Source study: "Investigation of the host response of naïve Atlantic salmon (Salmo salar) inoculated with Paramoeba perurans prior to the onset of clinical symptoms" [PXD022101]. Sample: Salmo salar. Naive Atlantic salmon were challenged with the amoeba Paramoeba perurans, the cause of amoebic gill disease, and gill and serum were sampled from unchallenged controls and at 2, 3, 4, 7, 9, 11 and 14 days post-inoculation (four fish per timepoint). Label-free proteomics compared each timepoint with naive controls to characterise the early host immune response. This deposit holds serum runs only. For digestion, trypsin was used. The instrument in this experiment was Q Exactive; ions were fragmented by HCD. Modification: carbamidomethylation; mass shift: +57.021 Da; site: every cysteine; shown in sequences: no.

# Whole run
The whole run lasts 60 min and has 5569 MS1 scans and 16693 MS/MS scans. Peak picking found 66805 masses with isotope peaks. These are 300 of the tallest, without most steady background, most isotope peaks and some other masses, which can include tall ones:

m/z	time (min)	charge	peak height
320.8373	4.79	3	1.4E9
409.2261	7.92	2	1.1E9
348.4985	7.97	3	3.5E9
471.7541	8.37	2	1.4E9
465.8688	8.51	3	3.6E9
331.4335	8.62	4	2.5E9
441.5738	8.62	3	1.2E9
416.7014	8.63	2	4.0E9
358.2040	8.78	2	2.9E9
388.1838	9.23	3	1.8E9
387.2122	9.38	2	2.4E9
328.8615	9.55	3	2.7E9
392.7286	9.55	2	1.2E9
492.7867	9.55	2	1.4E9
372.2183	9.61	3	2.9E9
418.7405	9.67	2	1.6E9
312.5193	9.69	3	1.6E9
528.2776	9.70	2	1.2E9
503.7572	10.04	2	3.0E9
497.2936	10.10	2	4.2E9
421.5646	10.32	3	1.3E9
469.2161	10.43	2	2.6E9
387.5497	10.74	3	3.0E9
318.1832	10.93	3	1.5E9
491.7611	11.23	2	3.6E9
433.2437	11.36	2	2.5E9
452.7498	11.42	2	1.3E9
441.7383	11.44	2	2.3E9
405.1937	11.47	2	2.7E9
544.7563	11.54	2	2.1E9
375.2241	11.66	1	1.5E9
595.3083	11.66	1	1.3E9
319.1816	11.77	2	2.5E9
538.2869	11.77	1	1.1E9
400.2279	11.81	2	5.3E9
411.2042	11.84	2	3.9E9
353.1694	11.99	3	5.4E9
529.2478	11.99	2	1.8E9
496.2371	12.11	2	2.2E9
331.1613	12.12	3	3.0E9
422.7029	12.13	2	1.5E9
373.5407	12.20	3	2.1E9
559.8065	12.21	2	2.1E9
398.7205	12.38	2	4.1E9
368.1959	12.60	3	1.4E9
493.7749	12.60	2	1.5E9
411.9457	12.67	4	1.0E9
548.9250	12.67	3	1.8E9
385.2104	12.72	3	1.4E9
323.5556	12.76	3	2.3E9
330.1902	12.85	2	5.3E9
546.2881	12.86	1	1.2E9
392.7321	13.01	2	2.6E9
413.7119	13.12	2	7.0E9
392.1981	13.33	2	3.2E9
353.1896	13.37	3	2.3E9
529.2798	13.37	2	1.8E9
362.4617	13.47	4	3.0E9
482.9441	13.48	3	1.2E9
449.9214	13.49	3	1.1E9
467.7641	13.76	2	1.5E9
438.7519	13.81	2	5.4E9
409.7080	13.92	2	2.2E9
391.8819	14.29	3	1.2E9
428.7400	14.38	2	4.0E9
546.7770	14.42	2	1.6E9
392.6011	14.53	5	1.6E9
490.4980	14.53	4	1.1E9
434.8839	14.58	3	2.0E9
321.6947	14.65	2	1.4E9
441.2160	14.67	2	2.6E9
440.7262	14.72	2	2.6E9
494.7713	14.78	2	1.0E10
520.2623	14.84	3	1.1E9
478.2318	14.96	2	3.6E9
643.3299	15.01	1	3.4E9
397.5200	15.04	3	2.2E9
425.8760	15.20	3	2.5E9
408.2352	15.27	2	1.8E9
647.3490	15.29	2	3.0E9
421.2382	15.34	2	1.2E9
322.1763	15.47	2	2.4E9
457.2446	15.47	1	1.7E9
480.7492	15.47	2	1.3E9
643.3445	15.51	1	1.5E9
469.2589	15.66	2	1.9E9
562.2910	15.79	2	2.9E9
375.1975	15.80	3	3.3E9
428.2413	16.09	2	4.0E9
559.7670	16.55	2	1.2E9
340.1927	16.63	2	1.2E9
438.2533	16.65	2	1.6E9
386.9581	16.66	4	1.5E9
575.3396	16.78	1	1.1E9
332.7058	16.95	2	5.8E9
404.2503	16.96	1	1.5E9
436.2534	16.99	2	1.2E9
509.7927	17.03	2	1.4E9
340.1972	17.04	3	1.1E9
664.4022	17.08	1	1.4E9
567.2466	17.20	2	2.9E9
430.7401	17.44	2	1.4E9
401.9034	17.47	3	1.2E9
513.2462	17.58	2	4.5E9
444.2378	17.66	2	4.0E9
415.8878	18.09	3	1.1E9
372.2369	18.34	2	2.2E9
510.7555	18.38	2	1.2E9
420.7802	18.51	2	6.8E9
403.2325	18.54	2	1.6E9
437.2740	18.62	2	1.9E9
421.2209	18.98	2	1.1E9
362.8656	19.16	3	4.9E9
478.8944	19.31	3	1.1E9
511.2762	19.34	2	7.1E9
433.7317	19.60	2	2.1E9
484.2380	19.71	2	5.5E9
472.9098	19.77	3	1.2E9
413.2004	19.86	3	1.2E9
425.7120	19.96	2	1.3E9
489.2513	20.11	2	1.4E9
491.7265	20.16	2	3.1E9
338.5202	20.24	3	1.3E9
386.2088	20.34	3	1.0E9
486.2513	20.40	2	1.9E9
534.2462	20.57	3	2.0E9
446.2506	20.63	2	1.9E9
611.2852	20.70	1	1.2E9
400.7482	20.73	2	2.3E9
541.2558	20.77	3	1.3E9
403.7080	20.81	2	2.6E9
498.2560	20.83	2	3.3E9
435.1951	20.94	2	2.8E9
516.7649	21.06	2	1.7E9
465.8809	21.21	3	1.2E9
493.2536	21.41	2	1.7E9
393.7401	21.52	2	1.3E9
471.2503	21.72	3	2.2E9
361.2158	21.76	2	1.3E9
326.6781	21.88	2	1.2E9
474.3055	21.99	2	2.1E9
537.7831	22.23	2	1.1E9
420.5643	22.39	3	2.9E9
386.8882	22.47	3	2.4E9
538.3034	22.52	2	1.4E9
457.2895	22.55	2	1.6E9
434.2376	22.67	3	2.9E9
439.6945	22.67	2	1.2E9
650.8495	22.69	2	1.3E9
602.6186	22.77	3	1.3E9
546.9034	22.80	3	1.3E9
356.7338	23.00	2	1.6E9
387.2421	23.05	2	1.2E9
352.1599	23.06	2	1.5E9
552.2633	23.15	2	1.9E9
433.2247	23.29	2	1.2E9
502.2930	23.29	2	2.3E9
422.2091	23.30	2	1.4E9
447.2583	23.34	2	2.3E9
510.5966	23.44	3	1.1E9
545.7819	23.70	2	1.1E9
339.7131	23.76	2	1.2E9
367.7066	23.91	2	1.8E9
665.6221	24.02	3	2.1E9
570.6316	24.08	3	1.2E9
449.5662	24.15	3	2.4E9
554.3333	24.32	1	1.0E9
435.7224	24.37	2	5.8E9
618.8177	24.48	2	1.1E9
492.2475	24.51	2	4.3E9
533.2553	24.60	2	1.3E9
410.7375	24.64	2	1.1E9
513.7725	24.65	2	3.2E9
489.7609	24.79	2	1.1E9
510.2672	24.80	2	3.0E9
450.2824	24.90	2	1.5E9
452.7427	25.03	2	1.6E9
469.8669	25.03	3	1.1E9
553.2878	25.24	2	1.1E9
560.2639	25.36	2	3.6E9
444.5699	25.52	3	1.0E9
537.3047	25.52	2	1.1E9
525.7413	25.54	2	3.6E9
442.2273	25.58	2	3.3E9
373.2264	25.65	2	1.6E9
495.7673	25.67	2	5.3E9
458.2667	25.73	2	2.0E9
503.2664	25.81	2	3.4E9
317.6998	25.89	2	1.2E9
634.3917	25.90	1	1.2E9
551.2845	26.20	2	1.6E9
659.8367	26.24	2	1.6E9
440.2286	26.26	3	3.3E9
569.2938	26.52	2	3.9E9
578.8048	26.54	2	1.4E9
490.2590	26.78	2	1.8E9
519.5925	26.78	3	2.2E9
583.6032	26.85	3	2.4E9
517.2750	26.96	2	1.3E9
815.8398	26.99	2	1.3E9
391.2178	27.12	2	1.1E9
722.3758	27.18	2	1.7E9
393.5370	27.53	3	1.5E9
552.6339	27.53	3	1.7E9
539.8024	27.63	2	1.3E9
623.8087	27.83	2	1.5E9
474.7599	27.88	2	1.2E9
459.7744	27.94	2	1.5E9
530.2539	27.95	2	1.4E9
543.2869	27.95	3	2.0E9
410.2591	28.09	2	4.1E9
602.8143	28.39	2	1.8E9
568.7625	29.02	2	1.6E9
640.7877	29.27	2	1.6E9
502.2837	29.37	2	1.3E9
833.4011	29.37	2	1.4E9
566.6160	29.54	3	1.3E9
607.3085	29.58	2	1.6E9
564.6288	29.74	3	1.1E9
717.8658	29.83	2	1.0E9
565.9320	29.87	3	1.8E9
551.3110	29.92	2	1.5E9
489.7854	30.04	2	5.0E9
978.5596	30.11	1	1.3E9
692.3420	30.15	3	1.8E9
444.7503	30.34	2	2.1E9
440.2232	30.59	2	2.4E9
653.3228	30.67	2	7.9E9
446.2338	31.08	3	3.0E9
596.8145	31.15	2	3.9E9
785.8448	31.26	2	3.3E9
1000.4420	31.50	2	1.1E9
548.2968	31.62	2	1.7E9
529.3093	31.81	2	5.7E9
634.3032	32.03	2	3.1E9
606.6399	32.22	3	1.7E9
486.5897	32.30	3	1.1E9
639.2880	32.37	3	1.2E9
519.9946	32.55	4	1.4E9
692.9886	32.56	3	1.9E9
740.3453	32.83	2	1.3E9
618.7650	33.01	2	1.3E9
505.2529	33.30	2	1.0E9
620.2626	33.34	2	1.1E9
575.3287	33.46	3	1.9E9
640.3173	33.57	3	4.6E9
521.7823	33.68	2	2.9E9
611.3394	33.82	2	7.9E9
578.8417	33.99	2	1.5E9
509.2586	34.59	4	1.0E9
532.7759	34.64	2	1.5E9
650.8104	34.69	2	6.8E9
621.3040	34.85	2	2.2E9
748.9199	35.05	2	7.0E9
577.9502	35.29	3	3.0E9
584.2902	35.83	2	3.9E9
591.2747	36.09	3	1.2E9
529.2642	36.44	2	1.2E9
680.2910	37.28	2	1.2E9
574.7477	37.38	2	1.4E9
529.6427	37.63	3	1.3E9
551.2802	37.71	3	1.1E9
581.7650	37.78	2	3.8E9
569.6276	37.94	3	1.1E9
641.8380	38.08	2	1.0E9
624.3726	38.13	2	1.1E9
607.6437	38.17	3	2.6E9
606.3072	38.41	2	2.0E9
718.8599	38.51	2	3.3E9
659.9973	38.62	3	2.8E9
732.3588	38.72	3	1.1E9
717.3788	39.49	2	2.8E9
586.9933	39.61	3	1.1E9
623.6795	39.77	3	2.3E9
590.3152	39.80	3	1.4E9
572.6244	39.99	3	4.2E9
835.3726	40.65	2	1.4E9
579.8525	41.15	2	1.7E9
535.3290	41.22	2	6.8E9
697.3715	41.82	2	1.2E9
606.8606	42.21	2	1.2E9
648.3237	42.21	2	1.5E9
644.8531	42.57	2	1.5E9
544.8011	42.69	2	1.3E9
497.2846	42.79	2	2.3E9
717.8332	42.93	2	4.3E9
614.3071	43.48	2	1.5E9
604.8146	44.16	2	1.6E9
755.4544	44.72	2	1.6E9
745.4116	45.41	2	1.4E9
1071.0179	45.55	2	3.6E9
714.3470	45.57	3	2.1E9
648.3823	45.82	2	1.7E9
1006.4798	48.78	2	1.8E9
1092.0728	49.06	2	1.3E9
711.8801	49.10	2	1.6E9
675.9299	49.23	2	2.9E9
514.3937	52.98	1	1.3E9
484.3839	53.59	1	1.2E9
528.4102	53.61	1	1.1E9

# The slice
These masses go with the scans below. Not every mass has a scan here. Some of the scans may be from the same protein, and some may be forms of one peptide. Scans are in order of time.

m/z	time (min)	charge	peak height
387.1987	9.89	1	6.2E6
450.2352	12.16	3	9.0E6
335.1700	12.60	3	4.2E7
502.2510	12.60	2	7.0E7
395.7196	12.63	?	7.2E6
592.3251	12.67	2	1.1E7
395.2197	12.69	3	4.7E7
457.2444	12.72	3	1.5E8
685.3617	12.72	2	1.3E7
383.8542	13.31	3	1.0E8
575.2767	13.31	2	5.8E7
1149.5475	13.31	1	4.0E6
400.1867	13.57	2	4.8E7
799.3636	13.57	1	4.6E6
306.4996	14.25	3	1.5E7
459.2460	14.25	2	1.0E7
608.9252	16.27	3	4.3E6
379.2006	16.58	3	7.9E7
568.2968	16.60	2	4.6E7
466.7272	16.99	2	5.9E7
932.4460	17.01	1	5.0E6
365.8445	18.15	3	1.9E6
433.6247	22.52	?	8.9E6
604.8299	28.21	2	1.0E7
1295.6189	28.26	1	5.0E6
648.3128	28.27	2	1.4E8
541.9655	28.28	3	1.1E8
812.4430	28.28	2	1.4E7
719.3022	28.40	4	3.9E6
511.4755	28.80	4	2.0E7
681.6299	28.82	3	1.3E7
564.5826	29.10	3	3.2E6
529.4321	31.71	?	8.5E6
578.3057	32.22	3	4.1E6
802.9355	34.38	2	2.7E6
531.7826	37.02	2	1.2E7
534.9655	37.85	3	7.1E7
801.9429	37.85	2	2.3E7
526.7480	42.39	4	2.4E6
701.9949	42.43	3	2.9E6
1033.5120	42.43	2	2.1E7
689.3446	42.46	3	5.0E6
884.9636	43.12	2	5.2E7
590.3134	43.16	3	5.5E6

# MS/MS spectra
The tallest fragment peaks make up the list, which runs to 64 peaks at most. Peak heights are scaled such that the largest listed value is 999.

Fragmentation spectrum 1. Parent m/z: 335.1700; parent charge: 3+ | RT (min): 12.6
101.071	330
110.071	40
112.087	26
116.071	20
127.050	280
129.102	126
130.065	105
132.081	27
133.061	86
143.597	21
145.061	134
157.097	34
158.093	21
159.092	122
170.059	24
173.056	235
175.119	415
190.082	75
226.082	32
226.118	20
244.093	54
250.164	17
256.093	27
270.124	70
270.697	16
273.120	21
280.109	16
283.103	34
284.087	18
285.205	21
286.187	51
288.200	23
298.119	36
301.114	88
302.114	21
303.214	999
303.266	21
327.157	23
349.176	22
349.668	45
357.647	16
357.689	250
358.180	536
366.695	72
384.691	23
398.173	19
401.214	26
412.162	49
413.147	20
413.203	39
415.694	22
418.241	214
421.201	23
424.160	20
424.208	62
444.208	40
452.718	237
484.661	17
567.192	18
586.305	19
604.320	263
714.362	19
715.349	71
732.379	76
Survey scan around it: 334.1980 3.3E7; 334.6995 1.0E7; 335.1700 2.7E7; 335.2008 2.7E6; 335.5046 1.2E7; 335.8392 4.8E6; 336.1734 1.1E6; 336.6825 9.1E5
Peak identities: 303.214 y_2; 358.180 y_5-NH3^2+; 175.119 y_1; 101.071 Imm-Q; 604.320 y_4; 357.689 y_5-H2O^2+; 452.718 y_7^2+; 173.056 int. GD; 418.241 y_3; 145.061 int. GD-CO; 129.102 a_2; 159.092 Imm-W; 301.114 int. GDQ; 732.379 y_5; 366.695 y_5^2+; 715.349 y_5-NH3; 424.208 y_6^2+; 244.093 int. DQ; 286.187 y_2-NH3; 444.208 y_7-NH3^2+; 157.097 b_2; 112.087 Imm-R-NH3; 401.214 y_3-NH3; 415.694 y_6-NH3^2+; 285.205 y_2-H2O; 158.093 y_1-NH3; 143.597 y_2-NH3^2+; 302.114 int. WD; 714.362 y_5-H2O; 586.305 y_4-H2O
What it could be: {"VGDQWDKR": "high"}

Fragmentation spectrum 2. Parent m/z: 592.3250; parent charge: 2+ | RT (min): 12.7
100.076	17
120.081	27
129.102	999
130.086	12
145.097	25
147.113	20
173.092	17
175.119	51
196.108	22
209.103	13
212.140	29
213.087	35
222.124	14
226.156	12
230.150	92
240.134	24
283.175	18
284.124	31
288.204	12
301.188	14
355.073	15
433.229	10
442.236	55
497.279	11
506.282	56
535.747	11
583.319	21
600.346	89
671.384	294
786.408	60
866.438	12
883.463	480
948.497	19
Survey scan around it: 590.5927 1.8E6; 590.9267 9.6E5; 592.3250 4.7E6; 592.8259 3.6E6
Peak identities: 883.463 y_8; 671.384 y_6; 230.150 int. TK; 600.346 y_5; 786.408 y_7; 506.282 y_9^2+; 442.236 y_8^2+; 175.119 y_1; 213.087 int. PD; 284.124 int. PDA; 212.140 int. TK-H2O; 145.097 a_2; 583.319 parent-H2O^2+; 283.175 b_3-H2O; 173.092 b_2; 301.188 b_3; 226.156 int. KP; 866.438 y_8-NH3; 288.204 y_2; 497.279 y_9-H2O^2+; 433.229 y_8-H2O^2+
What it could be: {"ATKPDAPTNLR": "high"}

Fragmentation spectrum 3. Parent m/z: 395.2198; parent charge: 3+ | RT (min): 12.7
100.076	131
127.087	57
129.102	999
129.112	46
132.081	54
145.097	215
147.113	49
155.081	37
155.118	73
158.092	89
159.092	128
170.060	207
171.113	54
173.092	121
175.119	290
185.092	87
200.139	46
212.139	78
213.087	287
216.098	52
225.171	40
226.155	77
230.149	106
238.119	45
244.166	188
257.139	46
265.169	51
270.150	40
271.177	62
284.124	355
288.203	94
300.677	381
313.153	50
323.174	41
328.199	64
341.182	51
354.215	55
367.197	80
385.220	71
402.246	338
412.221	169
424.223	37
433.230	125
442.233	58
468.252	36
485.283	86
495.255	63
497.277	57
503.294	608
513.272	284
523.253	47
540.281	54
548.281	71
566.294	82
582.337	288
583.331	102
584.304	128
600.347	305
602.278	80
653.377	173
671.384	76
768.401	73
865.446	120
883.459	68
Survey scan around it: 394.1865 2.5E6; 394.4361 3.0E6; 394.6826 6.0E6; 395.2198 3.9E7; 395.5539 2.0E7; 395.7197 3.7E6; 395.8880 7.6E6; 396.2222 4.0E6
Same neutral mass as scan 2, in a different charge state and at about the same time. Shared peaks include that scan's b_2, y_1, y_2, y_5, y_6, y_8 and y_8^2+.
Peak identities: 503.294 y_4; 300.677 y_5^2+; 284.124 int. PDA; 402.246 y_3; 600.347 y_5; 175.119 y_1; 582.337 y_5-H2O; 213.087 int. PD; 513.272 b_5; 145.097 a_2; 653.377 y_6-H2O; 412.221 int. KPDA; 584.304 b_6; 433.230 y_8-H2O^2+; 173.092 b_2; 865.446 y_8-H2O; 230.149 int. TK; 288.203 y_2; 158.092 y_1-NH3; 185.092 int. PD-CO; 485.283 y_4-H2O; 566.294 b_6-H2O; 212.139 int. TK-H2O; 226.155 int. KP; 671.384 y_6; 768.401 y_7-H2O; 385.220 y_3-NH3; 883.459 y_8; 495.255 b_5-H2O; 271.177 y_2-NH3; 442.233 y_8^2+; 497.277 y_9-H2O^2+; 216.098 int. TN; 341.182 b_7^2+; 313.153 int. PTN; 257.139 b_5^2+; 129.112 Imm-R; 155.081 b_2-H2O
What it could be: {"ATKPDAPTNLR": "high"}

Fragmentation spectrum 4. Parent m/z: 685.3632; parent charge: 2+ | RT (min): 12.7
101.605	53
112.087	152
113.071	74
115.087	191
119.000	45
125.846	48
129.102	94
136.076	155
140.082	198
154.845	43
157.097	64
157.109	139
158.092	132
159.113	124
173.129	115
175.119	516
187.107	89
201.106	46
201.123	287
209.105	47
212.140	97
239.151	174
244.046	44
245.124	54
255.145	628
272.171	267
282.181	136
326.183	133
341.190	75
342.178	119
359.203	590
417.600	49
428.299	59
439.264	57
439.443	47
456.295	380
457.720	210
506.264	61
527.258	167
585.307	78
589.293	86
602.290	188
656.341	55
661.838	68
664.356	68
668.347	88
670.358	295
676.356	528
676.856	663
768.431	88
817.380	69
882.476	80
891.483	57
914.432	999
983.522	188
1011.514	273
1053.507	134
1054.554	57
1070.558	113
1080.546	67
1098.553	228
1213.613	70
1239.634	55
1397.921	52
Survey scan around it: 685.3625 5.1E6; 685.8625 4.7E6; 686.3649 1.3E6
Peak identities: 914.432 y_9; 676.856 parent-H2O^2+ isotope; 255.145 y_2-NH3; 359.203 y_3; 676.356 parent-H2O^2+; 175.119 y_1; 456.295 b_4; 201.123 b_2; 1011.514 b_10; 272.171 y_2; 1098.553 b_11; 457.720 y_9^2+; 602.290 y_6; 983.522 a_10; 527.258 y_5-H2O; 112.087 Imm-R-NH3; 157.109 y_1-H2O; 282.181 b_3-H2O; 1053.507 y_10-NH3; 158.092 y_1-NH3; 159.113 int. SV-CO; 342.178 y_3-NH3; 173.129 a_2; 1070.558 a_11; 187.107 int. SV; 768.431 b_7; 882.476 b_9; 585.307 y_11^2+; 341.190 y_3-H2O; 817.380 y_8; 1080.546 b_11-H2O; 506.264 b_10^2+; 428.299 a_4; 439.264 b_4-NH3
What it could be: {"LSVRPSQGGESPR": "high"}

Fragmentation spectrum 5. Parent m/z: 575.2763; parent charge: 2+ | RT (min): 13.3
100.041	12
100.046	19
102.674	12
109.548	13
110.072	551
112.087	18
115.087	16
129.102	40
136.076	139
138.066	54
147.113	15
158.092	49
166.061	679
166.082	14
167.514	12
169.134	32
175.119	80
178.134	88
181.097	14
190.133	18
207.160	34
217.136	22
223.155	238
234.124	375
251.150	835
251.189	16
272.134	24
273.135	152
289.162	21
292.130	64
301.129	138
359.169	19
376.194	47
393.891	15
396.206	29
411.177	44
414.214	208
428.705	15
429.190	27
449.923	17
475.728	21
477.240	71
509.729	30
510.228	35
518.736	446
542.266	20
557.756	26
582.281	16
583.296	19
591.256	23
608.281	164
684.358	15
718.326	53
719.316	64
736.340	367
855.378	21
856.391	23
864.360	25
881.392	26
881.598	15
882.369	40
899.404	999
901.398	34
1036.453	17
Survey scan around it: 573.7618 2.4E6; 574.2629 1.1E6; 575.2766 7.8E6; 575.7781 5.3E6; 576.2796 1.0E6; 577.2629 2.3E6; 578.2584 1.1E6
Peak identities: 899.404 y_8; 251.150 b_2; 110.072 Imm-H; 518.736 y_9^2+; 736.340 y_7; 223.155 a_2; 414.214 b_3; 608.281 y_6; 273.135 int. HY-CO; 136.076 Imm-Y; 301.129 int. HY; 175.119 y_1; 477.240 y_5; 719.316 y_7-NH3; 292.130 int. YQ; 718.326 y_7-H2O; 158.092 y_1-NH3; 376.194 y_4; 882.369 y_8-NH3; 510.228 y_9-H2O^2+ isotope; 509.729 y_9-H2O^2+; 396.206 b_3-H2O; 429.190 int. HYQ; 881.392 y_8-H2O; 272.134 y_3-NH3; 591.256 y_6-NH3; 289.162 y_3; 359.169 y_4-NH3; 112.087 Imm-R-NH3; 1036.453 y_9
What it could be: {"IHYQMTSGGR": "high"}

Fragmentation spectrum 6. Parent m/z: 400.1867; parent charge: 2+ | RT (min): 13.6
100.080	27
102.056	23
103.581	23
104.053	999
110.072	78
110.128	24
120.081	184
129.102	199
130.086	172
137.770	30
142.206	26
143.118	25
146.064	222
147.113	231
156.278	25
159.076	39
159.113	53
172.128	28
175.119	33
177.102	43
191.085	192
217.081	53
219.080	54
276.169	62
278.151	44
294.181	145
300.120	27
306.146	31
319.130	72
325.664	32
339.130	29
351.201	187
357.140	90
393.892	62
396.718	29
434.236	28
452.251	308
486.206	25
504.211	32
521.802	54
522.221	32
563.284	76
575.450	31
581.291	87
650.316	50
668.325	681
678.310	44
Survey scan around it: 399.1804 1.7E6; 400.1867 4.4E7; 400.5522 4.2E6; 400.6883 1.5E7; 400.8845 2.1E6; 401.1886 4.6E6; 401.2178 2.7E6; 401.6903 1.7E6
Peak identities: 104.053 Imm-M; 668.325 y_6; 452.251 y_4; 147.113 y_1; 129.102 y_1-H2O; 191.085 a_2; 351.201 y_3; 120.081 Imm-F; 130.086 y_1-NH3; 294.181 y_2; 581.291 y_5; 563.284 y_5-H2O; 276.169 y_2-H2O; 219.080 b_2; 217.081 int. SE; 650.316 y_6-H2O; 159.076 int. TG; 325.664 y_6-H2O^2+; 306.146 int. TGF; 434.236 y_4-H2O; 102.056 Imm-E
What it could be: {"MSETGFK": "high"}

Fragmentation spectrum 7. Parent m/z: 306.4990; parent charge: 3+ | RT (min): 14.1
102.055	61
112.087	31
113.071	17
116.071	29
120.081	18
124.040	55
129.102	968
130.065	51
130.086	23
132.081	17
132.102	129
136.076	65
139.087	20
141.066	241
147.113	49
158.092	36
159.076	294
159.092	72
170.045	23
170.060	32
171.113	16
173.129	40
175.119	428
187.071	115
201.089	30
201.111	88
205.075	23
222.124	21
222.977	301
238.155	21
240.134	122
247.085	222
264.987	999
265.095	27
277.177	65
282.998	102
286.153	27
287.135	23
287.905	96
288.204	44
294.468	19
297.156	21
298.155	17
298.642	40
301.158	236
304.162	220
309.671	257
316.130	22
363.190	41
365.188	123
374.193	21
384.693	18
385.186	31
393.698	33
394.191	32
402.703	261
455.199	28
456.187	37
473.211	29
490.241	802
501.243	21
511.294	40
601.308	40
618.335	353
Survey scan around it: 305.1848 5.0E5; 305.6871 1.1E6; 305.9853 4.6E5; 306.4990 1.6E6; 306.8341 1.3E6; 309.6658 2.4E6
Peak identities: 490.241 y_3; 175.119 y_1; 618.335 y_4; 402.703 y_6^2+; 309.671 y_4^2+; 301.158 y_4-NH3^2+; 304.162 y_2; 365.188 y_5-H2O^2+; 159.092 Imm-W; 102.055 Imm-E; 601.308 y_4-NH3; 158.092 y_1-NH3; 393.698 y_6-H2O^2+; 394.191 y_6-NH3^2+; 112.087 Imm-R-NH3; 473.211 y_3-NH3; 286.153 y_2-H2O; 287.135 y_2-NH3; 374.193 y_5^2+; 501.243 int. GEKW; 171.113 b_2
What it could be: {"IGEKWER": "high"}

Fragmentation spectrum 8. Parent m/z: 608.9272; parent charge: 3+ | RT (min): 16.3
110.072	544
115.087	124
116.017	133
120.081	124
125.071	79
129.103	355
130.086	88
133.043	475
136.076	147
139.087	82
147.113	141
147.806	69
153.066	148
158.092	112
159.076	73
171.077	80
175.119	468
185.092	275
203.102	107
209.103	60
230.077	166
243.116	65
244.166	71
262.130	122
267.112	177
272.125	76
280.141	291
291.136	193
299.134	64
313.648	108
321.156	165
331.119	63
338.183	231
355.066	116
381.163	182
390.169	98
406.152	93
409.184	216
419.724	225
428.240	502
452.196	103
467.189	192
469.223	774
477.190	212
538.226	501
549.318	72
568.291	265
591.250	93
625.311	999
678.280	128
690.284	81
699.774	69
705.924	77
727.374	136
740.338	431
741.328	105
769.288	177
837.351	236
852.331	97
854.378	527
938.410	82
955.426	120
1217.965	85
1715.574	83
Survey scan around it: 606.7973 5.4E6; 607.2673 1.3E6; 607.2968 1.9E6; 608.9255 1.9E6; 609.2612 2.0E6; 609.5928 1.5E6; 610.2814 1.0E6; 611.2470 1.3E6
Peak identities: 625.311 y_5; 469.223 y_3; 110.072 Imm-H; 854.378 y_7; 538.226 b_5; 133.043 Imm-C(cam); 175.119 y_1; 740.338 y_6; 280.141 b_3; 185.092 int. TT-H2O; 568.291 y_4; 837.351 y_7-NH3; 338.183 y_2; 409.184 b_4; 477.190 b_9-H2O^2+; 467.189 int. AHEE; 769.288 b_7; 230.077 int. ND; 321.156 y_2-NH3; 136.076 Imm-Y; 115.087 a_2; 262.130 b_3-H2O; 955.426 y_8; 158.092 y_1-NH3; 203.102 int. TT; 452.196 y_3-NH3; 852.331 b_8-H2O; 591.250 b_6-H2O; 938.410 y_8-NH3; 125.071 b_2-H2O; 272.125 int. DGV; 209.103 int. AH
What it could be: {"AAHEEACTTNDGVMYR": "high"}

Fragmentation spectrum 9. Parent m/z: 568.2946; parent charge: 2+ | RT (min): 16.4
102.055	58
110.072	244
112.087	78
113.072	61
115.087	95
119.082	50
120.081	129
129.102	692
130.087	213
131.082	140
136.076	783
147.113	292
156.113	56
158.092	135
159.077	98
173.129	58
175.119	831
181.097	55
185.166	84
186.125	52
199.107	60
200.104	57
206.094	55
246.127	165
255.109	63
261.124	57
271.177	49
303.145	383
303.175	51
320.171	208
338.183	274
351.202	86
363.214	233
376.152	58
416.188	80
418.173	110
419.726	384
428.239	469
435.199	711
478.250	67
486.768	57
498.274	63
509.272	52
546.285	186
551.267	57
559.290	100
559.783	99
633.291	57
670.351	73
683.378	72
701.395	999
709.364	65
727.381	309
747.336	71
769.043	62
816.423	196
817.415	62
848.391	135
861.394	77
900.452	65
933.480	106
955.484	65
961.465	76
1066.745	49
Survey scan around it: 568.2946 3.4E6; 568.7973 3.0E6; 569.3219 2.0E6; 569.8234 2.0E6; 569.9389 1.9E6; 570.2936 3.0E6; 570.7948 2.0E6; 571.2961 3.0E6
Peak identities: 701.395 y_6; 175.119 y_1; 136.076 Imm-Y; 435.199 b_3; 303.145 b_2-NH3; 320.171 b_2; 816.423 y_7; 848.391 b_7; 158.092 y_1-NH3; 418.173 b_3-NH3; 933.480 a_8; 559.290 parent-H2O^2+; 559.783 parent-NH3^2+; 351.202 y_6^2+; 416.188 b_7-NH3^2+; 112.087 Imm-R-NH3; 961.465 b_8; 683.378 y_6-H2O; 747.336 b_6; 478.250 y_8-NH3^2+; 955.484 y_8-NH3; 199.107 int. PT; 486.768 y_8^2+; 633.291 b_5; 181.097 int. PT-H2O; 271.177 y_2-NH3
What it could be: {"YRDPTNTLR": "high"}

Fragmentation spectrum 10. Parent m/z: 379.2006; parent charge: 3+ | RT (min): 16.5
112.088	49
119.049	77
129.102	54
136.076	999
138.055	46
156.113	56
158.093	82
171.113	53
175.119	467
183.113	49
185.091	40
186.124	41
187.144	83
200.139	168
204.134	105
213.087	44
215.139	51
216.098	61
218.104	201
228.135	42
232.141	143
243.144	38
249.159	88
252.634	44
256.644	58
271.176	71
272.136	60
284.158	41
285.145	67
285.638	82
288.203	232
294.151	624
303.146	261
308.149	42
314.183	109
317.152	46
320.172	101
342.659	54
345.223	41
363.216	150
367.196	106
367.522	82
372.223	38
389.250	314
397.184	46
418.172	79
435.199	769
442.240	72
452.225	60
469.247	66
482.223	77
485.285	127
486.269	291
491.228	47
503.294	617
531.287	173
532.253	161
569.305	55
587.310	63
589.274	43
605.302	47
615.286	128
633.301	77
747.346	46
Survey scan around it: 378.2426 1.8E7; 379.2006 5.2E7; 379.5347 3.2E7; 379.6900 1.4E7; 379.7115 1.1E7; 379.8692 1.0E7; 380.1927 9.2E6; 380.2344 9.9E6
Same neutral mass as scan 9, at another charge and at about the same time. Recurring here: scan 9's b_2, b_3, b_5, b_6 and y_1.
Peak identities: 136.076 Imm-Y; 435.199 b_3; 503.294 y_4; 175.119 y_1; 389.250 y_3; 486.269 y_4-NH3; 303.146 b_2-NH3; 288.203 y_2; 218.104 b_3^2+; 532.253 b_4; 615.286 b_5-H2O; 485.285 y_4-H2O; 320.172 b_2; 187.144 int. TL-CO; 158.093 y_1-NH3; 418.172 b_3-NH3; 633.301 b_5; 271.176 y_2-NH3; 587.310 y_5-NH3; 216.098 int. TN; 272.136 int. RD; 215.139 int. TL; 112.088 Imm-R-NH3; 605.302 a_5; 317.152 b_5^2+; 747.346 b_6; 213.087 int. DP; 308.149 b_5-H2O^2+; 186.124 y_3-H2O^2+; 185.091 int. DP-CO; 372.223 y_3-NH3; 243.144 y_4-H2O^2+
What it could be: {"YRDPTNTLR": "high"}

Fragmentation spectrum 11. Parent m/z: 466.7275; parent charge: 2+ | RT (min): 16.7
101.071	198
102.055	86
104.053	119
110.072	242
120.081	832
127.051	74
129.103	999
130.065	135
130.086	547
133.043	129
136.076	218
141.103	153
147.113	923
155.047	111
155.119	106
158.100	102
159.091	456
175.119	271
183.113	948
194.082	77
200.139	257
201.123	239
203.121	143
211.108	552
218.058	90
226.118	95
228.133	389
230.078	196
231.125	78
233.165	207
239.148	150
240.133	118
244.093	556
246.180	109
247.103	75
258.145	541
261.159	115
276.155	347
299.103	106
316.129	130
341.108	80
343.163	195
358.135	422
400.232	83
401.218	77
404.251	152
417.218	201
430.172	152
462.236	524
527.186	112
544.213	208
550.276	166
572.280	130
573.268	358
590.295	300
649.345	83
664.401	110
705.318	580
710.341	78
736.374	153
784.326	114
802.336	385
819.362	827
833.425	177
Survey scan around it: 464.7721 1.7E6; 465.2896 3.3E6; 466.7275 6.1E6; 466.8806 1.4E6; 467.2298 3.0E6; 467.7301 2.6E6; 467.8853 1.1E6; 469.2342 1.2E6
Peak identities: 129.103 y_1-H2O; 147.113 y_1; 819.362 y_6; 705.318 y_5; 244.093 int. DQ; 211.108 b_2-NH3; 130.086 y_1-NH3; 258.145 y_2-H2O; 462.236 y_3; 159.091 Imm-W; 358.135 int. NDQ; 228.133 b_2; 802.336 y_6-NH3; 573.268 y_4-NH3; 276.155 y_2; 590.295 y_4; 200.139 a_2; 544.213 int. NDQW; 101.071 Imm-Q; 230.078 int. ND; 343.163 b_3; 430.172 int. DQW; 572.280 y_4-H2O; 316.129 int. WE; 102.055 Imm-E
What it could be: {"LNDQWEK": "high"}

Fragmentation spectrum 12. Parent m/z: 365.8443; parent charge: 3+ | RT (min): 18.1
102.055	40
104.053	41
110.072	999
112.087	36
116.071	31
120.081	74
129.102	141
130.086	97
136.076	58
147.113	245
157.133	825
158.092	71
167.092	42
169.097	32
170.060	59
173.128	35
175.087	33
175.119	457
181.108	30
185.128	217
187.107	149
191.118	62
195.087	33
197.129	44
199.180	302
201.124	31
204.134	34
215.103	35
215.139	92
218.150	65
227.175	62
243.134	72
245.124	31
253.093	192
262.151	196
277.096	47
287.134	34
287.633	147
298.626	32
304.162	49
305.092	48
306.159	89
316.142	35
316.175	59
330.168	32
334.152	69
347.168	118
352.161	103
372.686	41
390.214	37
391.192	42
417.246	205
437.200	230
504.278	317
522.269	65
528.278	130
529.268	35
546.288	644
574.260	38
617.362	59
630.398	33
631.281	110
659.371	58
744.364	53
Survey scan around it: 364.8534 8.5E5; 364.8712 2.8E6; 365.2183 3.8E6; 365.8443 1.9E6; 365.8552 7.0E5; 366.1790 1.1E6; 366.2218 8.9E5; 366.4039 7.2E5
Peak identities: 110.072 Imm-H; 175.119 y_1; 437.200 y_3; 253.093 b_2; 287.633 y_4^2+; 631.281 y_5; 352.161 b_3; 306.159 y_2; 158.092 y_1-NH3; 334.152 b_3-H2O; 522.269 b_5; 744.364 y_6; 104.053 Imm-M; 372.686 y_6^2+; 574.260 y_4; 112.087 Imm-R-NH3; 316.142 y_5^2+; 330.168 b_6^2+
What it could be: {"HDVLGHMMR": "high"}

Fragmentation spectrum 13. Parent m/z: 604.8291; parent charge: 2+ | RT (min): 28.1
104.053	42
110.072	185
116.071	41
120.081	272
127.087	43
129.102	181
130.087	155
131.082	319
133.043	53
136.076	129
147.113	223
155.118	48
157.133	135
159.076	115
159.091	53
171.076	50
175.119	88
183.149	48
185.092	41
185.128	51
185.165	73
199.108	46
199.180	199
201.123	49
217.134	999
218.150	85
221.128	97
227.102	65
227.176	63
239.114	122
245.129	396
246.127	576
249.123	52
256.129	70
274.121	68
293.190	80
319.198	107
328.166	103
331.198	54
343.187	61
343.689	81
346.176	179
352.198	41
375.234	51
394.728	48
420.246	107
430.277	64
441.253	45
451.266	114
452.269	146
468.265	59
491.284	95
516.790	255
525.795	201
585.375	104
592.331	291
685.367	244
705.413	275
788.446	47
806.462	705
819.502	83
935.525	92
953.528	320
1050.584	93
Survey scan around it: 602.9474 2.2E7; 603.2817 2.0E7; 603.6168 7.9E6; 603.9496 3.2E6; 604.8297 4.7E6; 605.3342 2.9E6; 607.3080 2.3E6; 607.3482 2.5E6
Peak identities: 217.134 int. PF-CO; 806.462 y_8; 245.129 int. PF; 953.528 y_9; 131.082 a_2; 592.331 y_6; 705.413 y_7; 120.081 Imm-F; 516.790 y_10-H2O^2+; 147.113 y_1; 525.795 y_10^2+; 129.102 y_1-H2O; 346.176 int. PFT; 130.087 y_1-NH3; 159.076 b_2; 319.198 y_3; 420.246 y_4; 328.166 int. PFT-H2O; 221.128 int. FT-CO; 491.284 y_5; 1050.584 y_10; 935.525 y_9-H2O; 218.150 y_2; 256.129 b_3; 468.265 y_9-H2O^2+; 249.123 int. FT; 201.123 y_2-NH3; 394.728 y_8-H2O^2+; 788.446 y_8-H2O
What it could be: {"SAPFTLTATTAK": "high"}

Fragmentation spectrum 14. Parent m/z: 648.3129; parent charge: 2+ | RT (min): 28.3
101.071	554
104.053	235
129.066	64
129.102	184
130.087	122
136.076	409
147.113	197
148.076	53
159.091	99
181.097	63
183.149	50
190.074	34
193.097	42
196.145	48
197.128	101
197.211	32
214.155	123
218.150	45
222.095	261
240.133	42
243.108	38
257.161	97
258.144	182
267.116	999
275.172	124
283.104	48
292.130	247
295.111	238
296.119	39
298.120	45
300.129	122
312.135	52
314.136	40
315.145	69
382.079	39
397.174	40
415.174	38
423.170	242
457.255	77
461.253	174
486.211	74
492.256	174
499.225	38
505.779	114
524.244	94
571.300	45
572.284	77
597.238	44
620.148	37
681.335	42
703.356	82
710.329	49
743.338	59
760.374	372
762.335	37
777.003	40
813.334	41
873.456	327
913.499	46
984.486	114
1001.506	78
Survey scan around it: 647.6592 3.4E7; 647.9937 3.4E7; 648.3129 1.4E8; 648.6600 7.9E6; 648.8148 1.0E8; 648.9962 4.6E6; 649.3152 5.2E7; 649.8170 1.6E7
Peak identities: 267.116 a_2; 101.071 Imm-Q; 136.076 Imm-Y; 760.374 y_6; 873.456 y_7; 292.130 int. YQ; 423.170 b_3; 295.111 b_2; 104.053 Imm-M; 147.113 y_1; 129.102 y_1-H2O; 258.144 y_2-NH3; 461.253 y_3; 275.172 y_2; 300.129 int. GNQ; 130.087 y_1-NH3; 984.486 y_8-NH3; 159.091 Imm-W; 257.161 y_2-H2O; 703.356 y_5; 1001.506 y_8; 572.284 y_4-NH3; 486.211 int. GNQW; 315.145 int. QW; 571.300 y_4-H2O; 243.108 int. NQ
What it could be: {"MYQIGNQWQK": "high"}

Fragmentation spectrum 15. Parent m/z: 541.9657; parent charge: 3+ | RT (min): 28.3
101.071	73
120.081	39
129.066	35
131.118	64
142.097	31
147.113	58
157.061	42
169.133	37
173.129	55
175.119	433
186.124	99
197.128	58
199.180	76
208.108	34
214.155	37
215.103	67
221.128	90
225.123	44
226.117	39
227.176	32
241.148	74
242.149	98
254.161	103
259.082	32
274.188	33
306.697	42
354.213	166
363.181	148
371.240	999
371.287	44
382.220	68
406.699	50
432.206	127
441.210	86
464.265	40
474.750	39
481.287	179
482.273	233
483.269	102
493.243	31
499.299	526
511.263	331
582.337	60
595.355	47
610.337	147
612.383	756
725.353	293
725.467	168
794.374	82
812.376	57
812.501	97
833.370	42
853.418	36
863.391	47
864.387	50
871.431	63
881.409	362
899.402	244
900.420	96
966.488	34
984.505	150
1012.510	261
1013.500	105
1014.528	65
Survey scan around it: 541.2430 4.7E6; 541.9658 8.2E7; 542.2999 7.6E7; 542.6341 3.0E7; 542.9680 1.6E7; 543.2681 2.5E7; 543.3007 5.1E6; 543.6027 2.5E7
Peak identities: 371.240 y_3; 612.383 y_5; 499.299 y_4; 175.119 y_1; 881.409 b_9-H2O; 511.263 b_5; 725.353 b_7; 1012.510 b_10; 482.273 y_4-NH3; 481.287 y_4-H2O; 725.467 y_6; 354.213 y_3-NH3; 984.505 a_10; 363.181 b_7^2+; 610.337 b_6; 254.161 b_2; 483.269 a_5; 186.124 y_3^2+; 242.149 int. LQ; 812.501 y_7; 441.210 b_9-H2O^2+; 794.374 b_8-H2O; 199.180 int. LL-CO; 101.071 Imm-Q; 382.220 b_4; 215.103 int. VD; 582.337 a_6; 197.128 int. PV; 406.699 b_8^2+; 595.355 y_5-NH3; 306.697 y_5^2+; 226.117 int. QP; 214.155 int. LQ-CO; 169.133 int. PV-CO; 129.066 int. GA; 274.188 y_2; 227.176 int. LL
What it could be: {"RPGAEVDSSLLQPVR": "high"}

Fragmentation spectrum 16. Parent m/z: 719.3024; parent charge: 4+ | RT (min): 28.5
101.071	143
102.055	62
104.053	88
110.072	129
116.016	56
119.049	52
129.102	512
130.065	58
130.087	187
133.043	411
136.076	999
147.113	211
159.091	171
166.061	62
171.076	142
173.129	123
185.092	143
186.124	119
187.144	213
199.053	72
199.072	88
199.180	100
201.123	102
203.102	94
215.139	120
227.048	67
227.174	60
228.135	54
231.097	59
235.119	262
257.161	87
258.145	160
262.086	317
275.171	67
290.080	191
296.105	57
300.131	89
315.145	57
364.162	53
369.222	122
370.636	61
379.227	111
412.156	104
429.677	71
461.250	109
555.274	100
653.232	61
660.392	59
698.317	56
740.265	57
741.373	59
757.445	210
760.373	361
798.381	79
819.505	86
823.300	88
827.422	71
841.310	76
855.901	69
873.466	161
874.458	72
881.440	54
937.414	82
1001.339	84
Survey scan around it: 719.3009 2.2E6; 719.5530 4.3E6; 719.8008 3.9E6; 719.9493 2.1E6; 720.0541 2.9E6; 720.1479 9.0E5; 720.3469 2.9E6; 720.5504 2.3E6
Against scan 14, this peptide measures about 1578.57 Da heavier. Recurring here: scan 14's y_1, y_2, y_3, y_6 and y_7.
Peak identities: 136.076 Imm-Y; 129.102 y_1-H2O; 133.043 a_1; 760.373 y_6; 262.086 a_2; 235.119 int. PH; 147.113 y_1; 290.080 b_2; 130.087 y_1-NH3; 159.091 Imm-W; 873.466 y_7; 258.145 y_2-NH3; 101.071 Imm-Q; 110.072 Imm-H; 186.124 int. GK; 461.250 y_3; 412.156 b_7-H2O^2+; 300.131 int. GNQ; 104.053 Imm-M; 823.300 b_7-H2O; 257.161 y_2-H2O; 1001.339 b_8; 937.414 y_15^2+; 798.381 y_13^2+; 841.310 b_7; 855.901 y_14^2+; 275.171 y_2; 102.055 Imm-E; 370.636 b_6^2+; 653.232 b_5; 315.145 int. QW; 740.265 b_6; 364.162 int. EPH
What it could be: {"CEPHESTCYDDGKMYQIGNQWQK": "fairly high", "CEPHESTCYDEGKMYQVGNQWQK": "very low"}

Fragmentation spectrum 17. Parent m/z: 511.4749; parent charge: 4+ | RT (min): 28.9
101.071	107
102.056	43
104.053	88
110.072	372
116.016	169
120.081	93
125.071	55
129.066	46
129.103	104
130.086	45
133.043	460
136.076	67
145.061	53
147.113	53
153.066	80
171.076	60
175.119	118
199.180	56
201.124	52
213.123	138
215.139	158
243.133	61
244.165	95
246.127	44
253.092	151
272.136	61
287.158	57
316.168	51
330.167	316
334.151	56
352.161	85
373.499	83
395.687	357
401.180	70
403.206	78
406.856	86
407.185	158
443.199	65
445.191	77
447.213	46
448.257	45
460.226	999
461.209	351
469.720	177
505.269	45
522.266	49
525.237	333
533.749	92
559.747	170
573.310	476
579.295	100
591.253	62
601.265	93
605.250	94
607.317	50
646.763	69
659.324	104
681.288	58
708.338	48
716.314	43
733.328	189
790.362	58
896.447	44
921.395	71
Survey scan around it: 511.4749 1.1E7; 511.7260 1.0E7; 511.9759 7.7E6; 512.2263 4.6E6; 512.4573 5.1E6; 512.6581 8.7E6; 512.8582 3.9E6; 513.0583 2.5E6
Peak identities: 460.226 y_4; 573.310 y_5; 133.043 Imm-C(cam); 110.072 Imm-H; 395.687 b_7^2+; 461.209 b_8^2+; 525.237 b_9^2+; 330.167 b_6^2+; 253.092 b_2; 175.119 y_1; 101.071 Imm-Q; 659.324 b_6; 605.250 b_10^2+; 104.053 Imm-M; 352.161 b_3; 403.206 y_3; 921.395 b_8; 646.763 b_11-H2O^2+; 443.199 y_4-NH3; 272.136 y_2-NH3; 790.362 b_7; 287.158 y_5^2+; 334.151 b_3-H2O; 522.266 b_5; 716.314 y_6-NH3
What it could be: {"HDVLGHMMQCTCLGNNR": "high"}

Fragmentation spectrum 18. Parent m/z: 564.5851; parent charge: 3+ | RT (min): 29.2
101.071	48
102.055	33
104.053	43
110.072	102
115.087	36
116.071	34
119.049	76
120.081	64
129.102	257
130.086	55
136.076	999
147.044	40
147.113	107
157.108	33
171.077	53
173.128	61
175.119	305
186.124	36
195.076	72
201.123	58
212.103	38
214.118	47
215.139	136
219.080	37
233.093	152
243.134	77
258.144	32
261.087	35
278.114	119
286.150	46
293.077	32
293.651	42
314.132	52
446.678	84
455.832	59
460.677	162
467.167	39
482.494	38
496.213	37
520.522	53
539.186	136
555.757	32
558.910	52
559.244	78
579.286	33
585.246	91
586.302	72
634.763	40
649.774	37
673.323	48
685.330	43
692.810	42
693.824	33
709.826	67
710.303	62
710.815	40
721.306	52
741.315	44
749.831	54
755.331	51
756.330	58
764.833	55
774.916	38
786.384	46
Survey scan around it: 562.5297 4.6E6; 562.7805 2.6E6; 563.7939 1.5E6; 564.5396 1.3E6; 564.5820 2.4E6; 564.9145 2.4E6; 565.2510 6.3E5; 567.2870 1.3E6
Peak identities: 136.076 Imm-Y; 175.119 y_1; 278.114 b_2; 559.244 parent-NH3^3+ isotope; 586.302 y_5; 756.330 y_13-NH3^2+; 764.833 y_13^2+; 558.910 parent-NH3^3+; 673.323 y_6; 101.071 Imm-Q; 286.150 y_2-H2O; 293.651 y_5^2+; 649.774 y_11-NH3^2+; 261.087 b_2-NH3; 102.055 Imm-E; 157.108 y_1-H2O
What it could be: {"YNVNVYEVSPQGER with a potassium ion in place of a proton (+37.956 Da) (unlocalised)": "low"}

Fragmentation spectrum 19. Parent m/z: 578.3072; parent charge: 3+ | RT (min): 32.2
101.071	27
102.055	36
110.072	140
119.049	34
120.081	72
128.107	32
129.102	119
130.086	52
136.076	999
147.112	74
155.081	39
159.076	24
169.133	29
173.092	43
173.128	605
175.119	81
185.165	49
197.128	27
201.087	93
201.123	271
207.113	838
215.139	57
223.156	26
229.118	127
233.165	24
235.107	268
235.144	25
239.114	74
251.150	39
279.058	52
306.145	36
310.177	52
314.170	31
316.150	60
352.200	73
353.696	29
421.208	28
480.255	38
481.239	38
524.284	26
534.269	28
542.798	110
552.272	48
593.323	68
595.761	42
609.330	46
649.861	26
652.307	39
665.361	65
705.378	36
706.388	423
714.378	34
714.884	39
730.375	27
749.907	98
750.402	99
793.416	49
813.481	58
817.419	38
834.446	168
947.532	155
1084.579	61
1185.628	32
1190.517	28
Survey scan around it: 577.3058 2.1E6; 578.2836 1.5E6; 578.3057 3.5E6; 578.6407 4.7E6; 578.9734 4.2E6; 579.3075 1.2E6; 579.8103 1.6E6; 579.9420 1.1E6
Peak identities: 136.076 Imm-Y; 207.113 a_2; 706.388 y_6; 235.107 b_2; 834.446 y_7; 947.532 y_8; 110.072 Imm-H; 542.798 y_9^2+; 749.907 y_13^2+; 201.087 int. AE; 175.119 y_1; 239.114 int. TH; 352.200 int. ITH; 593.323 y_10^2+; 1084.579 y_9; 215.139 int. IT; 609.330 y_5; 173.092 int. AE-CO; 714.884 y_12^2+ isotope; 251.150 int. HL; 155.081 int. PG; 481.239 int. EITH; 817.419 y_7-NH3; 480.255 int. THLQ; 102.055 Imm-E; 705.378 y_12-H2O^2+; 306.145 b_3; 714.378 y_12^2+; 1185.628 y_10; 314.170 int. AEI; 353.696 y_6^2+; 197.128 int. IT-H2O; 101.071 Imm-Q; 223.156 int. HL-CO; 649.861 y_11^2+; 159.076 int. GT
What it could be: {"AYAEITHLQPGTLYR": "high"}

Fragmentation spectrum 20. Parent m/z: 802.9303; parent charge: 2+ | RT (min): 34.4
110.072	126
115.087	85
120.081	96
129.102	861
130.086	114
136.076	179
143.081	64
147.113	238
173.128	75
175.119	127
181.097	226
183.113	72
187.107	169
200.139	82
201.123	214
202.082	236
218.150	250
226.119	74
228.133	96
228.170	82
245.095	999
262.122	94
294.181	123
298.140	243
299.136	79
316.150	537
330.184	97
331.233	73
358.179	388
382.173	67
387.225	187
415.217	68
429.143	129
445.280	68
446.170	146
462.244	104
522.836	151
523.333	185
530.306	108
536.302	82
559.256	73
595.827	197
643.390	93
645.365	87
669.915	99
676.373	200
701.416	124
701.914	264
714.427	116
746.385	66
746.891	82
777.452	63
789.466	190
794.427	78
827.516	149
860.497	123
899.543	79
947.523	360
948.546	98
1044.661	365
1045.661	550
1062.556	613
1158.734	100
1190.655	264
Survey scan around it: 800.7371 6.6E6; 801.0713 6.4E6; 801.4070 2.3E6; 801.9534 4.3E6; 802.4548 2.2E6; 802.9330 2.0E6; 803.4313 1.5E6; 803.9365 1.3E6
Peak identities: 1062.556 y_9; 316.150 b_3; 947.523 y_8; 1190.655 y_10; 298.140 b_3-H2O; 201.123 b_2; 676.373 y_5; 595.827 y_10^2+; 789.466 y_6; 387.225 a_4; 175.119 y_1; 860.497 y_7; 462.244 y_3; 645.365 y_11^2+; 746.891 y_13^2+ isotope; 794.427 parent-NH3^2+; 173.128 a_2; 183.113 b_2-H2O; 415.217 b_4; 746.385 y_13^2+
What it could be: {"ISDVKDSAITLTWR": "fairly high"}
Another precursor seems to contribute: SNPM(ox)LPPHVVLAIAK, charge 2, m/z 801.95; its peaks: 147.113 y_1; 202.082 b_2; 218.150 y_2; 299.136 b_3; 331.233 y_3; 446.170 b_4; 559.256 b_5; 1044.661 y_10

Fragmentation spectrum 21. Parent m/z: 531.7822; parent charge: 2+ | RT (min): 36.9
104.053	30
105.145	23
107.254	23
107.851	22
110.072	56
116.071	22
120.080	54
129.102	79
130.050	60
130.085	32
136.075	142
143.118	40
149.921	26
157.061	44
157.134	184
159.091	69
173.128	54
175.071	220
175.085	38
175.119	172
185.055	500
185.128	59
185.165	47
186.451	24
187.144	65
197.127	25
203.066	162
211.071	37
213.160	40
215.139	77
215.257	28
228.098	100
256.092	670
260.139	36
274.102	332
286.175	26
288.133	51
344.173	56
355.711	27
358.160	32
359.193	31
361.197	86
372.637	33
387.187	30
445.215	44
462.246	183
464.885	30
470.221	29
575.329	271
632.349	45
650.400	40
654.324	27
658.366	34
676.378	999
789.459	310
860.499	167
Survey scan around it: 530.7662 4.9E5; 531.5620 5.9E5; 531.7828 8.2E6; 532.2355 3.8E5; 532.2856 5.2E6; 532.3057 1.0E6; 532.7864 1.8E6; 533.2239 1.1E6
Compared with scan 20, the neutral mass is about 542.30 Da lighter. The peaks in common include that scan's y_1, y_3, y_5, y_6 and y_7.
Peak identities: 676.378 y_5; 256.092 b_3-H2O; 185.055 b_2-H2O; 274.102 b_3; 789.459 y_6; 575.329 y_4; 175.071 a_2; 157.134 int. AI-CO; 462.246 y_3; 175.119 y_1; 860.499 y_7; 203.066 b_2; 361.197 y_2; 215.139 int. IT; 159.091 Imm-W; 187.144 int. IT-CO; 185.128 int. AI; 344.173 y_2-NH3; 288.133 int. TW; 445.215 y_3-NH3; 260.139 int. TW-CO; 658.366 y_5-H2O; 359.193 a_4; 387.187 b_4; 470.221 b_5-H2O; 286.175 int. AIT; 197.127 int. IT-H2O
What it could be: {"DSAITLTWR": "high"}

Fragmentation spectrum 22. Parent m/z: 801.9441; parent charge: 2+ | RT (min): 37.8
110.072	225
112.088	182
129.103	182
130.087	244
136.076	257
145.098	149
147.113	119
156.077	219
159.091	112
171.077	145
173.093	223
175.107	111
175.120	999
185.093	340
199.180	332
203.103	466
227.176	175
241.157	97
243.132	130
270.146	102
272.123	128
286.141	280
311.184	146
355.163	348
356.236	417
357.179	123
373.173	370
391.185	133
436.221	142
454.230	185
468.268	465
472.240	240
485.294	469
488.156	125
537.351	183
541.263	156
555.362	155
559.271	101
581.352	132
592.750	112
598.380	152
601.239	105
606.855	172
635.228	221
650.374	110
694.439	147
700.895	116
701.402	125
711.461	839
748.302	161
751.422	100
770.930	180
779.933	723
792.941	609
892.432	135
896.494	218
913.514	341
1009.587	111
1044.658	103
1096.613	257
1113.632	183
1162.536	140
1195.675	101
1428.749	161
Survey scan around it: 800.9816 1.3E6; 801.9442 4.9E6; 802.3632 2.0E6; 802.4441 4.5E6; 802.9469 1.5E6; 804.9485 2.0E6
Peak identities: 175.120 y_1; 711.461 y_6; 792.941 parent-H2O^2+; 485.294 y_4; 203.103 b_2; 468.268 y_4-NH3; 373.173 b_4-H2O; 913.514 y_8; 185.093 b_2-H2O; 199.180 int. LL-CO; 286.141 b_3-H2O; 1096.613 y_10-NH3; 472.240 b_5-H2O; 896.494 y_8-NH3; 1113.632 y_10; 112.088 Imm-R-NH3; 227.176 int. LL; 606.855 y_11^2+; 1428.749 b_14; 598.380 y_5; 694.439 y_6-NH3; 311.184 int. PGR; 892.432 b_9; 391.185 b_4; 581.352 y_5-NH3; 701.402 y_13^2+ isotope; 700.895 y_13^2+; 175.107 a_2; 1009.587 y_9-NH3; 650.374 y_12^2+; 559.271 b_6-H2O; 1195.675 y_11-NH3; 751.422 y_14^2+
What it could be: {"TTTSVSISDLLPGRR": "high"}

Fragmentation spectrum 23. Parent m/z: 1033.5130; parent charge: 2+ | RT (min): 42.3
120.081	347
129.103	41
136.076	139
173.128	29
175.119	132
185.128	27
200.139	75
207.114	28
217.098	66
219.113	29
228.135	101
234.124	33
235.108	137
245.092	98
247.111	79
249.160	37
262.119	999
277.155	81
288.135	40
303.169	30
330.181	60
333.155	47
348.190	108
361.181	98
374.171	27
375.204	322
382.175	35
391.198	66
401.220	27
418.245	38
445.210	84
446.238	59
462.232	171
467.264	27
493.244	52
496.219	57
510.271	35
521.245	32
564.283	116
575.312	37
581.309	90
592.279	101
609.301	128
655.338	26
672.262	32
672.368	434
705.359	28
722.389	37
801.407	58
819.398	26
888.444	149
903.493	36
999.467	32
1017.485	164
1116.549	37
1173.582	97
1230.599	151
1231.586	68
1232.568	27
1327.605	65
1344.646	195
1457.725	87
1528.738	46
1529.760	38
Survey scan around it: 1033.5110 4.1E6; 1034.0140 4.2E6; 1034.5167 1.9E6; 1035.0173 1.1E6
Peak identities: 262.119 b_2; 672.368 y_6; 120.081 Imm-F; 375.204 b_3; 1344.646 y_13; 462.232 y_4; 1017.485 y_9; 1230.599 y_12; 888.444 y_8; 136.076 Imm-Y; 235.108 int. YA; 175.119 y_1; 609.301 b_5; 348.190 int. IYA; 228.135 int. NI; 592.279 b_5-NH3; 245.092 b_2-NH3; 361.181 y_3; 1173.582 y_11; 581.309 a_5; 1457.725 y_14; 445.210 y_4-NH3; 277.155 int. IY; 200.139 int. NI-CO; 391.198 int. NIY; 1327.605 y_13-NH3; 801.407 y_7; 1116.549 y_10; 575.312 y_5; 722.389 b_6; 249.160 int. IY-CO; 234.124 a_2; 521.245 b_4-NH3; 999.467 y_9-H2O; 705.359 b_6-NH3; 207.114 int. YA-CO; 185.128 int. AI; 819.398 b_7-NH3; 655.338 y_6-NH3
What it could be: {"FNIYAINGGVESEPLTGER": "high"}

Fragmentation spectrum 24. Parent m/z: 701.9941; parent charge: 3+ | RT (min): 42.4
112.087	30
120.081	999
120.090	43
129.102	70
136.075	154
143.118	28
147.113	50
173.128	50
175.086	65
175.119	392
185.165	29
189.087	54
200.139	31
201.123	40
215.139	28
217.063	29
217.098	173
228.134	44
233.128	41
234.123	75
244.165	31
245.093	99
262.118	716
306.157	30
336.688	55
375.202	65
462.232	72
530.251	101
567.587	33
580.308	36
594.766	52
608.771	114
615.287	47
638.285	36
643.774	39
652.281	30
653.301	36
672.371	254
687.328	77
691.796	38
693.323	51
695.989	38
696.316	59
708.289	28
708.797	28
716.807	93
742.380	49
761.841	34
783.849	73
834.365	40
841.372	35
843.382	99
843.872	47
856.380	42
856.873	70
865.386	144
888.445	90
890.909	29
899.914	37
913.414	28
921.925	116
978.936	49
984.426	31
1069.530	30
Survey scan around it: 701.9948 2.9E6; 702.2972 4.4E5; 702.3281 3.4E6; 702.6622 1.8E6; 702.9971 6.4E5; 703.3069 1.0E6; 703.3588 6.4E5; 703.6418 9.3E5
Relative to scan 23, the neutral mass is about 37.95 Da heavier. Recurring here: that scan's b_2, b_3, y_1, y_4, y_6 and y_8.
Peak identities: 120.081 Imm-F; 262.118 b_2; 175.119 y_1; 672.371 y_6; 136.075 Imm-Y; 865.386 y_16^2+; 921.925 y_17^2+; 245.093 b_2-NH3; 888.445 y_8; 234.123 a_2; 783.849 y_15^2+; 462.232 y_4; 856.873 y_16-NH3^2+; 375.202 b_3; 696.316 parent-NH3^3+; 336.688 y_6^2+; 978.936 y_18^2+; 228.134 int. NI; 856.380 y_16-H2O^2+; 691.796 y_13^2+; 695.989 parent-H2O^3+; 200.139 int. NI-CO; 112.087 Imm-R-NH3; 913.414 y_17-NH3^2+; 215.139 int. LT
What it could be: {"FNIYAINGGVESEPLTGER with a calcium ion in place of two protons (+37.947 Da); the site is not settled": "fairly high"}

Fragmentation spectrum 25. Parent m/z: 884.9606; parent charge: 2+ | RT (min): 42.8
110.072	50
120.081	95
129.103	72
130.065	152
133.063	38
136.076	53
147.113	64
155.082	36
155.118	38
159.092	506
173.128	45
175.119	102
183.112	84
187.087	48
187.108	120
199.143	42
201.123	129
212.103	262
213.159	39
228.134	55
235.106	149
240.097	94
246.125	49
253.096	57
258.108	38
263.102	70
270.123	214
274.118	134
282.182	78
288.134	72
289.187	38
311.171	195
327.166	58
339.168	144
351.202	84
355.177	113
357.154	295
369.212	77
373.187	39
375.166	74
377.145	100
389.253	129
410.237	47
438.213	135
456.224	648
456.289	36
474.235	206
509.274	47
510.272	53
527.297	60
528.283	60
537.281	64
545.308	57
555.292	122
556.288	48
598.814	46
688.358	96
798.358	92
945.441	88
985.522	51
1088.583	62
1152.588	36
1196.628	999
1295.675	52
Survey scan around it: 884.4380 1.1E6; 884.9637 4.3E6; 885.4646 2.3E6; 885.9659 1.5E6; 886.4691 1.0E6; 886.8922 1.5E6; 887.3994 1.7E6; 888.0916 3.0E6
Peak identities: 1196.628 y_11; 456.224 b_4-H2O; 159.092 Imm-W; 357.154 int. SWT-H2O; 212.103 int. PN; 270.123 int. WT-H2O; 474.235 b_4; 311.171 int. VPN; 274.118 int. SW; 201.123 int. TV; 389.253 y_3; 555.292 b_5-H2O; 187.108 b_2; 355.177 b_3-H2O; 175.119 y_1; 688.358 y_6; 183.112 int. TV-H2O; 375.166 int. SWT; 288.134 int. WT; 1295.675 y_12; 985.522 y_9; 246.125 int. SW-CO; 509.274 int. PNVPT; 410.237 int. VPNV; 598.814 y_11^2+; 173.128 int. TV-CO; 373.187 b_3
What it could be: {"VSWTVPNVPTPSDITR": "high"}

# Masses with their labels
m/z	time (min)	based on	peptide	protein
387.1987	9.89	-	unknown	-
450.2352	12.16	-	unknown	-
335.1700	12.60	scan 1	VGDQWDKR	Fibronectin (A0ABM3D8R4)
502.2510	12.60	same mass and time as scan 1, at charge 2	VGDQWDKR	Fibronectin (A0ABM3D8R4)
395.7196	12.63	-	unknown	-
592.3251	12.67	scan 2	ATKPDAPTNLR	Fibronectin (A0ABM3D8R4)
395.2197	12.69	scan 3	ATKPDAPTNLR	Fibronectin (A0ABM3D8R4)
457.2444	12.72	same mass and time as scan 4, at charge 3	LSVRPSQGGESPR	Fibronectin (A0ABM3D8R4)
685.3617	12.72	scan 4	LSVRPSQGGESPR	Fibronectin (A0ABM3D8R4)
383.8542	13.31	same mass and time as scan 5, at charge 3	IHYQMTSGGR	Fibronectin (A0ABM3D8R4)
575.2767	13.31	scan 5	IHYQMTSGGR	Fibronectin (A0ABM3D8R4)
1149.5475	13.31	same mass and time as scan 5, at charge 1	IHYQMTSGGR	Fibronectin (A0ABM3D8R4)
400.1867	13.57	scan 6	MSETGFK	Fibronectin (A0ABM3D8R4)
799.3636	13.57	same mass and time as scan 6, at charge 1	MSETGFK	Fibronectin (A0ABM3D8R4)
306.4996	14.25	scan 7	IGEKWER	Fibronectin (A0ABM3D8R4)
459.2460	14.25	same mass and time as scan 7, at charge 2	IGEKWER	Fibronectin (A0ABM3D8R4)
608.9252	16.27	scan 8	AAHEEACTTNDGVMYR	Fibronectin (A0ABM3D8R4)
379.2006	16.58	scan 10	YRDPTNTLR	Fibronectin (A0ABM3D8R4)
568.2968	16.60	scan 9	YRDPTNTLR	Fibronectin (A0ABM3D8R4)
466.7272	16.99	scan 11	LNDQWEK	Fibronectin (A0ABM3D8R4)
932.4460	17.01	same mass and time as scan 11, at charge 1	LNDQWEK	Fibronectin (A0ABM3D8R4)
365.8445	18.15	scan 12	HDVLGHMMR	a variant or close relative of Fibronectin (A0ABM3D8R4)
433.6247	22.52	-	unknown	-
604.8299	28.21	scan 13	SAPFTLTATTAK	Fibronectin (A0ABM3D8R4)
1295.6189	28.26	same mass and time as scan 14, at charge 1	MYQIGNQWQK	Fibronectin (A0ABM3D8R4)
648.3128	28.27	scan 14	MYQIGNQWQK	Fibronectin (A0ABM3D8R4)
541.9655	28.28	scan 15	RPGAEVDSSLLQPVR	Fibronectin (A0ABM3D8R4)
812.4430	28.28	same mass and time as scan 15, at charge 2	RPGAEVDSSLLQPVR	Fibronectin (A0ABM3D8R4)
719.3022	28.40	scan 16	CEPHESTCYDDGKMYQIGNQWQK	Fibronectin (A0ABM3D8R4)
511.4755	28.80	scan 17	HDVLGHMMQCTCLGNNR	a variant or close relative of Fibronectin (A0ABM3D8R4)
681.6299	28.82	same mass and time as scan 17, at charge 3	HDVLGHMMQCTCLGNNR	a variant or close relative of Fibronectin (A0ABM3D8R4)
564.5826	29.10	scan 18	YNVNVYEVSPQGER and a potassium ion in place of a proton (+37.956 Da), position not fixed by the fragments (only a guess)	Fibronectin (A0ABM3D8R4), if the peptide is right
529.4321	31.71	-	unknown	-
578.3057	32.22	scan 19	AYAEITHLQPGTLYR	Fibronectin (A0ABM3D8R4)
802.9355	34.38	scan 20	ISDVKDSAITLTWR	a variant or close relative of Fibronectin (A0ABM3D8R4)
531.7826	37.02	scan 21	DSAITLTWR	a variant or close relative of Fibronectin (A0ABM3D8R4)
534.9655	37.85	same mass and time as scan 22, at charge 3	TTTSVSISDLLPGRR	Fibronectin (A0ABM3D8R4)
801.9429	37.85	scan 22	TTTSVSISDLLPGRR	Fibronectin (A0ABM3D8R4)
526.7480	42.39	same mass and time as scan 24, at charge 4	FNIYAINGGVESEPLTGER and a calcium ion in place of two protons (+37.947 Da), position not fixed by the fragments	Fibronectin (A0ABM3D8R4)
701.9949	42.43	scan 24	FNIYAINGGVESEPLTGER with a calcium ion in place of two protons (+37.947 Da); the site is not settled	Fibronectin (A0ABM3D8R4)
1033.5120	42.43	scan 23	FNIYAINGGVESEPLTGER	Fibronectin (A0ABM3D8R4)
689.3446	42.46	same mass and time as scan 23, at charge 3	FNIYAINGGVESEPLTGER	Fibronectin (A0ABM3D8R4)
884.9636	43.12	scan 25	VSWTVPNVPTPSDITR	Fibronectin (A0ABM3D8R4)
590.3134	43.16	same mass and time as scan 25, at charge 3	VSWTVPNVPTPSDITR	Fibronectin (A0ABM3D8R4)

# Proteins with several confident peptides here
- Scans 1, 2, 3, 4, 5, 6, 7, 8, 9, 10, 11, 12, 13, 14, 15, 16, 17, 19, 20, 21, 22, 23, 24 and 25: 21 peptides of Fibronectin (LOC100380696, A0ABM3D8R4) or of its close relatives. Scan 18 may belong here too.